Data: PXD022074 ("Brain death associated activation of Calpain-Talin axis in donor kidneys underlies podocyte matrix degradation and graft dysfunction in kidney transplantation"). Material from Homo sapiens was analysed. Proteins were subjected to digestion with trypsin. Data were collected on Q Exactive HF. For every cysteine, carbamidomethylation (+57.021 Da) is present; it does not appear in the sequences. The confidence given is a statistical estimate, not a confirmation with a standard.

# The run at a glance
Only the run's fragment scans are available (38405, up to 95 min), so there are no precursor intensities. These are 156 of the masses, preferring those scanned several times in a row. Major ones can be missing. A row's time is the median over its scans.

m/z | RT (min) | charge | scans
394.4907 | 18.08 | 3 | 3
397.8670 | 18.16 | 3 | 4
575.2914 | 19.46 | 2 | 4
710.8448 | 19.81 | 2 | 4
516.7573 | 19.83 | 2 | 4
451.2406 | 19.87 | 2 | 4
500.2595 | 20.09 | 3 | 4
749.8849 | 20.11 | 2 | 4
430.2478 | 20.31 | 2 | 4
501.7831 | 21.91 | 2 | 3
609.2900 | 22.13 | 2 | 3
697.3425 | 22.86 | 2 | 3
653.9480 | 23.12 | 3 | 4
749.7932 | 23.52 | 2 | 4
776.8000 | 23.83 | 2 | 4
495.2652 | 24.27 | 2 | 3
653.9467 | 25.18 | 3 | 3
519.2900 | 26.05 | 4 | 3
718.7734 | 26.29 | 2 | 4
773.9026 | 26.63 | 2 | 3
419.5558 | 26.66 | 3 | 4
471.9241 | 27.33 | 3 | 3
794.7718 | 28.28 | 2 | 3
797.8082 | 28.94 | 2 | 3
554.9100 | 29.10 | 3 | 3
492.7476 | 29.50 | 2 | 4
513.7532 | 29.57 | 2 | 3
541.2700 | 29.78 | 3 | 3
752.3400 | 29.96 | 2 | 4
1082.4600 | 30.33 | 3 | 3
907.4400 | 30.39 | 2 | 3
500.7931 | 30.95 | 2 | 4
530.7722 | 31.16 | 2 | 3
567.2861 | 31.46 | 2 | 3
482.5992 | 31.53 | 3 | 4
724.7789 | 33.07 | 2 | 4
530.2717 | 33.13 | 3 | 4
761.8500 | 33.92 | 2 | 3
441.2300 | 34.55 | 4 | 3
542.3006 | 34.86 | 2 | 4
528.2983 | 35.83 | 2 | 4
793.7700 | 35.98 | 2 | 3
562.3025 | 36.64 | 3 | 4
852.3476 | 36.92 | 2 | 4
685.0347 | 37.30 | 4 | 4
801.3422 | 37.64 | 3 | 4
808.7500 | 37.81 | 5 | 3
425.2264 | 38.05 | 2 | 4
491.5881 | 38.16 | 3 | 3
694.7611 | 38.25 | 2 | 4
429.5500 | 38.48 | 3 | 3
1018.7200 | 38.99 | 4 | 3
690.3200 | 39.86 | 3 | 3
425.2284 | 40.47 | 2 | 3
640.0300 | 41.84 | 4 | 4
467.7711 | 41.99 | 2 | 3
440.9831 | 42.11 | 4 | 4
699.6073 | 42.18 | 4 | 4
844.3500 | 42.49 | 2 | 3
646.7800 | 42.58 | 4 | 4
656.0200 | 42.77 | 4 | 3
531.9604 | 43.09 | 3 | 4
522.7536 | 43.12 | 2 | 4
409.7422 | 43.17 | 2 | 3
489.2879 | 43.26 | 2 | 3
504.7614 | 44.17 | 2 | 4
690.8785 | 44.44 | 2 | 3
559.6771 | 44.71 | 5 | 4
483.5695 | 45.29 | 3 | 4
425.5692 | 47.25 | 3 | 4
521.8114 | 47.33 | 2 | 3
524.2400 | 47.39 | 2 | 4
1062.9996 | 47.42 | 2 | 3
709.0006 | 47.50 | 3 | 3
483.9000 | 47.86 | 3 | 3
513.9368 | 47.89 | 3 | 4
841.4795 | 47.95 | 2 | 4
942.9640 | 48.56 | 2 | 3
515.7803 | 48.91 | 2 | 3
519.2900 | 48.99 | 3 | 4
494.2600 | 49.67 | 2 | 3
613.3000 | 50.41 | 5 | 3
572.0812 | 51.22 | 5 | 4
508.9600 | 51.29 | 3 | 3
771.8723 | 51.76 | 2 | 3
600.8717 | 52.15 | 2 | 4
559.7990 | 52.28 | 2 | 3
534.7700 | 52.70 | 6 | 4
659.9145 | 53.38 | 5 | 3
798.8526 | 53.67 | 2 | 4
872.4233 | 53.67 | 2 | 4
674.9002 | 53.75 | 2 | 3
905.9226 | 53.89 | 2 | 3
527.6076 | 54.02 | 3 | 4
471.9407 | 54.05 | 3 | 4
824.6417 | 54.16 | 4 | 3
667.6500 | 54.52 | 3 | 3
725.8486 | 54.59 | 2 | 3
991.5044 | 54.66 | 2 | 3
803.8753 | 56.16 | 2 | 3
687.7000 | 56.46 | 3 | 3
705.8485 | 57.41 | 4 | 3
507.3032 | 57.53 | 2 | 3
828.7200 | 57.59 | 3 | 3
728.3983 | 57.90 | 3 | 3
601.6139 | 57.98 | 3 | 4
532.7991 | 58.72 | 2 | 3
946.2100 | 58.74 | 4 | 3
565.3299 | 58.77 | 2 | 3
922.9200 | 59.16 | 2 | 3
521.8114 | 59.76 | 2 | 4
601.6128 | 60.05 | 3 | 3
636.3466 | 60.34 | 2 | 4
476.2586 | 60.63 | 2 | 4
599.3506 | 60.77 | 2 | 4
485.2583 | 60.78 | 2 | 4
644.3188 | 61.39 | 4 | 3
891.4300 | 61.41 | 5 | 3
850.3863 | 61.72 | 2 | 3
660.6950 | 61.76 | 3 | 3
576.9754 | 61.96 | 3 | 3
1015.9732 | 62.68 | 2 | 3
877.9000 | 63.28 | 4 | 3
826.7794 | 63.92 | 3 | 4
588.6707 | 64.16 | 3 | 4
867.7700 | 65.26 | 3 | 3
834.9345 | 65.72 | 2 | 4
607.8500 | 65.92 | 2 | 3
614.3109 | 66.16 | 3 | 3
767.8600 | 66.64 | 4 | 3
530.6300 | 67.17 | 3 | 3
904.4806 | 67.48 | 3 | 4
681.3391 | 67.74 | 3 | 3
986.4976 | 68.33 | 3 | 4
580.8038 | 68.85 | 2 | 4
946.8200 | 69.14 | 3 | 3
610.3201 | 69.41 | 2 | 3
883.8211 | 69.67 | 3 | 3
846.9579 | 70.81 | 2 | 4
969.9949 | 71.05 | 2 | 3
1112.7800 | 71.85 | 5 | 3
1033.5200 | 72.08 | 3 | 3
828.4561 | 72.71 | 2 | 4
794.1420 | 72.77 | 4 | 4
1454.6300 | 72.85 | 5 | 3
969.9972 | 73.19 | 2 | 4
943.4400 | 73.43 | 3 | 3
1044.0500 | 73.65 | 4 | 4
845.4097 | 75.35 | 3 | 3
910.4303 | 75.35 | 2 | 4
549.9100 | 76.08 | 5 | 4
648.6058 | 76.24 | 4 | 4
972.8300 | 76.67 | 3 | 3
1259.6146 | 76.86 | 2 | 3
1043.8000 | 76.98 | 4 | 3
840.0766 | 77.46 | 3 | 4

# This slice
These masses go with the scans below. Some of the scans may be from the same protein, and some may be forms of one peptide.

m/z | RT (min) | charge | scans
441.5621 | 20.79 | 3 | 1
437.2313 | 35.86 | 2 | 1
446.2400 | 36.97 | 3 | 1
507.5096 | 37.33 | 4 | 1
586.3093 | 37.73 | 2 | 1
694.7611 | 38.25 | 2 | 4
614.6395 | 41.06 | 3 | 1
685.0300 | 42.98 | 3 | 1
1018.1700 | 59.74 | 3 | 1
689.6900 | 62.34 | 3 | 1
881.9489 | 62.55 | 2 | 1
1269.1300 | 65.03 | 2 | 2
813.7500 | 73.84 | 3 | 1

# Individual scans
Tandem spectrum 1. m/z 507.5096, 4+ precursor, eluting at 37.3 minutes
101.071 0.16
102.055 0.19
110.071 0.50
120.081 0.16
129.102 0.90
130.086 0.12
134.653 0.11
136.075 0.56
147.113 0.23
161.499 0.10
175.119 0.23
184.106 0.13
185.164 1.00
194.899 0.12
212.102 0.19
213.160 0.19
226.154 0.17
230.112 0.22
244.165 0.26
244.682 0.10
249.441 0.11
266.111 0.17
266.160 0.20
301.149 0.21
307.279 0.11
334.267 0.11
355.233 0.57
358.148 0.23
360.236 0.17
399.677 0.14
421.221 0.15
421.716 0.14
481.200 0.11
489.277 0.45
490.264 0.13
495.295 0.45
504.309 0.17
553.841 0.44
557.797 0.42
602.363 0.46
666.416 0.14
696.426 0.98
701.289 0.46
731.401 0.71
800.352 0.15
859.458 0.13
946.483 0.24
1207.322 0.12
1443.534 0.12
Interpreted peaks:
147.113 → y1+ +K
360.236 → y3+ +RG
489.277 → y4+ +E
602.363 → y5+ +I
731.401 → y6+ +E
859.458 → y7+ +Q
557.797 → y10++ +PAS
213.160 → b2+ +IV
129.102 → y1-H2O+
130.086 → y1-NH3+
185.164 → a2+
101.071 → Q immonium
102.055 → E immonium
110.071 → H immonium
136.075 → Y immonium
Possible identities:
1. IVYGHLDDPASQEIERGK | 0.99

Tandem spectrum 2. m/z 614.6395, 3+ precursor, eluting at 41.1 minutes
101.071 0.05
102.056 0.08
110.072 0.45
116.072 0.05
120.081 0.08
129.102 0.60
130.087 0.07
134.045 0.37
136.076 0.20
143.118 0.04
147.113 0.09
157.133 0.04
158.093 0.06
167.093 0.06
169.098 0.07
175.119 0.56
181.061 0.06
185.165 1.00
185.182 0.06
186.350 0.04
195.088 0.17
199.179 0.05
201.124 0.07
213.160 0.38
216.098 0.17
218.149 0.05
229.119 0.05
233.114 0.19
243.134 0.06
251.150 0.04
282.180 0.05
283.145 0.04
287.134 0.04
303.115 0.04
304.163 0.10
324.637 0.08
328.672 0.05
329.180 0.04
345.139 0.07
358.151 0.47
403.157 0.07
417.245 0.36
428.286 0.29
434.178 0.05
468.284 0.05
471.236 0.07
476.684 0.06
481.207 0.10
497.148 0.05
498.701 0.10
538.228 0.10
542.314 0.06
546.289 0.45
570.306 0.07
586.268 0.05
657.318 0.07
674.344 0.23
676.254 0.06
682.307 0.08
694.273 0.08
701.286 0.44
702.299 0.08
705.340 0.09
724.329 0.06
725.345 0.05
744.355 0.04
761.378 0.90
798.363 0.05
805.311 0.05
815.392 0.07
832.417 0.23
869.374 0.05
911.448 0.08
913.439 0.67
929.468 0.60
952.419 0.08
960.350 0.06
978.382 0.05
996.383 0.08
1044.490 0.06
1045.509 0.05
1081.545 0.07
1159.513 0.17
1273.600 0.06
Relative to scan 1, the neutral mass is about 185.11 Da lighter. The peaks in common include scan 1's b2+. Moved by the same mass: that scan's y3+ to 175.119 (y1+ here), y4+ to 304.163 (y2+ here), y5+ to 417.245 (y3+ here), y6+ to 546.289 (y4+ here), y7+ to 674.344 (y5+ here).
Interpreted peaks:
175.119 → y1+ +R
304.163 → y2+ +E
417.245 → y3+ +I
546.289 → y4+ +E
674.344 → y5+ +Q
761.378 → y6+ +S
832.417 → y7+ +A
929.468 → y8+ +P
1044.490 → y9+ +D
1159.513 → y10+ +D
705.340 → y12++ +HL
815.392 → y14++ +YG
213.160 → b2+ +IV
570.306 → b5+ +YGH
913.439 → b8+ +LDD
1081.545 → b10+ +PA
158.093 → y1-NH3+
287.134 → y2-NH3+
657.318 → y5-NH3+
328.672 → y5-H2O++
744.355 → y6-NH3+
911.448 → y8-H2O+
725.345 → y13-NH3++
185.165 → a2+
167.093 → GH-CO internal
169.098 → PA internal
195.088 → GH internal
201.124 → LD-CO internal
216.098 → SQ internal
229.119 → LD internal
243.134 → EI internal
251.150 → HL internal
345.139 → SQE internal
358.151 → YGH internal
471.236 → YGHL internal
481.207 → HLDD internal
101.071 → Q immonium
102.056 → E immonium
110.072 → H immonium
136.076 → Y immonium
Possible identities:
1. IVYGHLDDPASQEIER | 0.99

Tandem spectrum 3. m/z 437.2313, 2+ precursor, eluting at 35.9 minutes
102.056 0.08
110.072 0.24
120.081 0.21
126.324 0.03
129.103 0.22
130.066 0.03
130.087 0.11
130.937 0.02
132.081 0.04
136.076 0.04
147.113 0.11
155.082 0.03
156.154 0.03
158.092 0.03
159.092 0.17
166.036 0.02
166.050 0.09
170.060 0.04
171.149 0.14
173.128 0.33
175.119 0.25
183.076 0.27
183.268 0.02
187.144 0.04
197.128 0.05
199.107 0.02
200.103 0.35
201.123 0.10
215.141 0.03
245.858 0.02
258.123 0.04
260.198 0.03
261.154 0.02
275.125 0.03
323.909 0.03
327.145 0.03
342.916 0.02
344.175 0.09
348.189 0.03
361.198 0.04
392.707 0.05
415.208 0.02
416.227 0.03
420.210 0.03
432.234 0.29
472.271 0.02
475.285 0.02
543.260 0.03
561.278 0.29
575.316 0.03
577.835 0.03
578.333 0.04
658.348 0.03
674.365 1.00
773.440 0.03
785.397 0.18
Interpreted peaks:
175.119 → y1+ +R
361.198 → y2+ +W
432.234 → y3+ +A
561.278 → y4+ +E
674.365 → y5+ +L
200.103 → b2+ +AQ
158.092 → y1-NH3+
344.175 → y2-NH3+
415.208 → y3-NH3+
785.397 → y6-NH3+
392.707 → y6-H2O++
183.076 → b2-NH3+
258.123 → AW internal
102.056 → E immonium
159.092 → W immonium
Possible identities:
1. AQLEAWR | 0.99

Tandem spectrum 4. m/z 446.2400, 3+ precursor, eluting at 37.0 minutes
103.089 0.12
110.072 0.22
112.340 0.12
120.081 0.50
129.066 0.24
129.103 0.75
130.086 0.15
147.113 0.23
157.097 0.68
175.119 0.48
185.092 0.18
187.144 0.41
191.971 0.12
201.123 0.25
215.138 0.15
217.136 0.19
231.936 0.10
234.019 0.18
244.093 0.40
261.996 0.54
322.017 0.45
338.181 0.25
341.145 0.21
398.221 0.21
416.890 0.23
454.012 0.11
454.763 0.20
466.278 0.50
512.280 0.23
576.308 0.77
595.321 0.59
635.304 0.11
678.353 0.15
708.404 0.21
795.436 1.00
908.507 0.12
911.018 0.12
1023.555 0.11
Interpreted peaks:
175.119 → y1+ +R
338.181 → y2+ +Y
466.278 → y3+ +K
595.321 → y4+ +E
708.404 → y5+ +L
795.436 → y6+ +S
398.221 → y6++
454.763 → y7++ +L
1023.555 → y8+ +D
512.280 → y8++
576.308 → y10++ +GA
416.890 → y11+++ +P
185.092 → b2+ +SP
157.097 → a2+
129.066 → GA internal
201.123 → LS internal
244.093 → GAD internal
341.145 → PGAD internal
Possible identities:
1. SPGADLSLEKYR picked at isotope +1 | 0.99

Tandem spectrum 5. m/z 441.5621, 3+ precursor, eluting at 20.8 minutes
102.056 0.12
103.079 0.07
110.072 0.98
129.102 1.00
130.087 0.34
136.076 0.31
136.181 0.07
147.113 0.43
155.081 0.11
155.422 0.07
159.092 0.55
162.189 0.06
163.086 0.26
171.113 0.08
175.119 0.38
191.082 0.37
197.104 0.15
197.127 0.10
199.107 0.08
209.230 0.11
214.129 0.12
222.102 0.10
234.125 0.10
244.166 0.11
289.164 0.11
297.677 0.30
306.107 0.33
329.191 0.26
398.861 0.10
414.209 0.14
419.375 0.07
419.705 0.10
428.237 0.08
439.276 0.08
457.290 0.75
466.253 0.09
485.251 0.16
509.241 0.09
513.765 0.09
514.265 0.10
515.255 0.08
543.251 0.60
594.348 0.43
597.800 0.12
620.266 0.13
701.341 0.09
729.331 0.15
Interpreted peaks:
147.113 → y1+ +K
244.166 → y2+ +P
457.290 → y4+ +GR
594.348 → y5+ +H
297.677 → y5++
214.129 → b2+ +GR
414.209 → b4+ +AE
543.251 → b5+ +E
729.331 → b6+ +W
129.102 → y1-H2O+
130.087 → y1-NH3+
439.276 → y4-H2O+
289.164 → y5-NH3++
197.104 → b2-NH3+
515.255 → a5+
701.341 → a6+
102.056 → E immonium
110.072 → H immonium
159.092 → W immonium
Possible identities:
1. GRAEEWHGRPK | 0.99

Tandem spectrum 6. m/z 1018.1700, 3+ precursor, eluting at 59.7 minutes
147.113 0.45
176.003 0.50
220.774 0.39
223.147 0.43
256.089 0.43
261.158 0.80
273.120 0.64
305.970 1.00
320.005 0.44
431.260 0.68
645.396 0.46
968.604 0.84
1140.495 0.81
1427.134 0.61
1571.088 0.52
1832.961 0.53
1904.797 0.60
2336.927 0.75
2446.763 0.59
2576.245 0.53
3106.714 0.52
Interpreted peaks:
147.113 → y1+ +K
261.158 → y2+ +N
431.260 → y4+ +AV
645.396 → y6+ +TI
968.604 → y9+ +PLL
273.120 → b3+ +GTN
256.089 → b3-NH3+
Possible identities:
1. GTNLFCYRQPEDADTGEEPLLTIAVNK picked at isotope +1 | 0.60

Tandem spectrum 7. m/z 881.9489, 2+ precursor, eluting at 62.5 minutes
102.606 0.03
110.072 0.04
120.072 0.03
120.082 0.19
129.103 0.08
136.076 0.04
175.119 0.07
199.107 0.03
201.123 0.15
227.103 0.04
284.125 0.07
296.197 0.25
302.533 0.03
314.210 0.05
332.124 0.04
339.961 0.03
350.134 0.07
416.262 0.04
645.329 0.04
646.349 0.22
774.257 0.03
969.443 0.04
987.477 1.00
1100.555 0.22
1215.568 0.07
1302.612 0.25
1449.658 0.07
Interpreted peaks:
175.119 → y1+ +R
416.262 → y3+ +LQ
646.349 → y5+ +TE
987.477 → y8+ +PED
1100.555 → y9+ +L
1215.568 → y10+ +D
1302.612 → y11+ +S
1449.658 → y12+ +F
201.123 → b2+ +LS
314.210 → b3+ +L
296.197 → b3-H2O+
645.329 → b6-H2O+
199.107 → PE-CO internal
227.103 → PE internal
332.124 → FSD-H2O internal
350.134 → FSD internal
120.082 → F immonium
Possible identities:
1. LSLFSDLPEDTELQR | 0.99

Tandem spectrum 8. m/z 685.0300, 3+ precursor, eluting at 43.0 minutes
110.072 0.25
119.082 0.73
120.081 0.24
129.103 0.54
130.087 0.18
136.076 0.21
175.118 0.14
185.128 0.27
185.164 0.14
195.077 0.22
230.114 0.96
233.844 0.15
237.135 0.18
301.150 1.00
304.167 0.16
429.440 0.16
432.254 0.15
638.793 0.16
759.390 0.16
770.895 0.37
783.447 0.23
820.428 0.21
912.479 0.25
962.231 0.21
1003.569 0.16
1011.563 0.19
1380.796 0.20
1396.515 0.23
Interpreted peaks:
175.118 → y1+ +R
304.167 → y2+ +E
432.254 → y3+ +K
783.447 → y6+ +THL
1011.563 → y8+ +DL
770.895 → y12++
820.428 → y13++ +V
912.479 → y15++ +AI
230.114 → b2+ +TQ
301.150 → b3+ +A
185.128 → AI internal
110.072 → H immonium
Possible identities:
1. TQAIVCQQLDLTHLKER | 0.90

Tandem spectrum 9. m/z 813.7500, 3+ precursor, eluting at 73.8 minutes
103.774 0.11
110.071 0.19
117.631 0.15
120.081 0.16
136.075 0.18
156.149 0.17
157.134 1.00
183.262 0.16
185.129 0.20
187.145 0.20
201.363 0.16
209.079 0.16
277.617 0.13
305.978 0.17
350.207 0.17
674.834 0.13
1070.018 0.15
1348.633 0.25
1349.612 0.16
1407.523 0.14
Interpreted peaks: none
Possible identities: no peptide assigned

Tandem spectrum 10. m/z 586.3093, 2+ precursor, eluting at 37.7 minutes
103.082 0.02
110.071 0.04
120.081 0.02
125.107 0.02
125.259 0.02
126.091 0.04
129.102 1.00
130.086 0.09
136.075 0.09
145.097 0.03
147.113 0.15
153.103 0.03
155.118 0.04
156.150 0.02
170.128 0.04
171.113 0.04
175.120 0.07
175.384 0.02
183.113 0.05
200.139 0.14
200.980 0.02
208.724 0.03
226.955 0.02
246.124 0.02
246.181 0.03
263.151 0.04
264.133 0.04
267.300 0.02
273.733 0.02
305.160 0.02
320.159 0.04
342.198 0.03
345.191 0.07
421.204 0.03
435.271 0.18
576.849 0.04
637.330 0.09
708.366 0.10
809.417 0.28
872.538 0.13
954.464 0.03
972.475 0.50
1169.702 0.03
Interpreted peaks:
175.120 → y1+ +R
435.271 → y3+ +LF
637.330 → y5+ +SD
708.366 → y6+ +A
809.417 → y7+ +T
972.475 → y8+ +Y
200.139 → b2+ +AK
305.160 → y2-NH3+
954.464 → y8-H2O+
183.113 → b2-NH3+
345.191 → b3-H2O+
120.081 → F immonium
136.075 → Y immonium
Possible identities:
1. AKYTASDLFR | 0.99

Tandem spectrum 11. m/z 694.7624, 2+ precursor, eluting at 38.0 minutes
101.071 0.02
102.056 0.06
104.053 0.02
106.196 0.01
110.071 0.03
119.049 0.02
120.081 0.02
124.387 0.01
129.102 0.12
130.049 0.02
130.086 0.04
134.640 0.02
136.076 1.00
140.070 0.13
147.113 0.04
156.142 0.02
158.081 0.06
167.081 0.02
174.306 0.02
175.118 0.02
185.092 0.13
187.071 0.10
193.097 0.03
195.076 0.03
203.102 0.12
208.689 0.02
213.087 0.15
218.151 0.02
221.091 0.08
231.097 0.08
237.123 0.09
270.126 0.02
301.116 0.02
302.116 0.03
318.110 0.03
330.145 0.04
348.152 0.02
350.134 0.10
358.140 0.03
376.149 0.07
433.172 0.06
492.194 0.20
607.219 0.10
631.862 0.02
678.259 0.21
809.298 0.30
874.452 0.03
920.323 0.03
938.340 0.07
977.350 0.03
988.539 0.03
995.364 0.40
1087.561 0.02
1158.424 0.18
Interpreted peaks: none
Possible identities: not identified

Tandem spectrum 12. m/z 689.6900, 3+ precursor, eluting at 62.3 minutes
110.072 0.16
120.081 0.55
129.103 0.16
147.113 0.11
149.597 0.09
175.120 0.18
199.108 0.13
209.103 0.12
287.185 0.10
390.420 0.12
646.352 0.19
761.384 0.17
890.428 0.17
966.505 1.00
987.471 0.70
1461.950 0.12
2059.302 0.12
Interpreted peaks:
175.120 → y1+ +R
646.352 → y5+
761.384 → y6+ +D
890.428 → y7+ +E
987.471 → y8+ +P
966.505 → b8+
120.081 → F immonium
Possible identities:
1. FRLSLFSDLPEDTELQR picked at isotope +1 | 0.90

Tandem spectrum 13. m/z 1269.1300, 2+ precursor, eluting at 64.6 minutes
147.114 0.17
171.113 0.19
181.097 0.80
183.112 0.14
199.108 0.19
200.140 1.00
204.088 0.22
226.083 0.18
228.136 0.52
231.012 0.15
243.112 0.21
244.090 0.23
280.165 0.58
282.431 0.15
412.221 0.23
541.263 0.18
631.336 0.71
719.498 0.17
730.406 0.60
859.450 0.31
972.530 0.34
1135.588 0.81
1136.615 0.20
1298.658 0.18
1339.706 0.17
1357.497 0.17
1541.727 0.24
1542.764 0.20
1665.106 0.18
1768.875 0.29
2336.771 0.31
Interpreted peaks: none
Possible identities: unknown
Several fragments fit a peptide of similar m/z: NIPTVNENLENYYLEVNQLEK, 2+, precursor 1268.63. Ions: y1+ 147.114, b2+ 228.136, y6+ 730.406, y7+ 859.450, y8+ 972.530, y10+ 1298.658, y14+ 1768.875

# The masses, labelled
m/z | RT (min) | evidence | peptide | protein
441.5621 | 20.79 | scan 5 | GRAEEWHGRPK | IRF2BP1
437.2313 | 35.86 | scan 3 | AQLEAWR | TRIOBP
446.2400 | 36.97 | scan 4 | SPGADLSLEKYR picked at isotope +1 | ACOX3
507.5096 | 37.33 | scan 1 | IVYGHLDDPASQEIERGK | ACO2
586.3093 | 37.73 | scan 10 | AKYTASDLFR | SLC22A8
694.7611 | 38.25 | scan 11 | no label | -
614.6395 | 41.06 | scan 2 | IVYGHLDDPASQEIER | ACO2
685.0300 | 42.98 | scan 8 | TQAIVCQQLDLTHLKER | ABCE1
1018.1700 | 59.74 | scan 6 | GTNLFCYRQPEDADTGEEPLLTIAVNK picked at isotope +1 (uncertain) | RTKN, if the peptide is right
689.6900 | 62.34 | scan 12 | FRLSLFSDLPEDTELQR picked at isotope +1 | RTKN
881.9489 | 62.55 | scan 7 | LSLFSDLPEDTELQR | RTKN
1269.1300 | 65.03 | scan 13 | no label | -
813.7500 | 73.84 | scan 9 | no label | -

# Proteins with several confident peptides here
- Scans 1 and 2: 2 peptides of Aconitate hydratase, mitochondrial (ACO2, Q99798). These scans cover residues 69-86 of its 780 residues.
- Scans 7 and 12: 2 peptides of Rhotekin (RTKN, Q9BST9). These scans cover residues 27-43 of its 563 residues. Scan 6 may belong here too.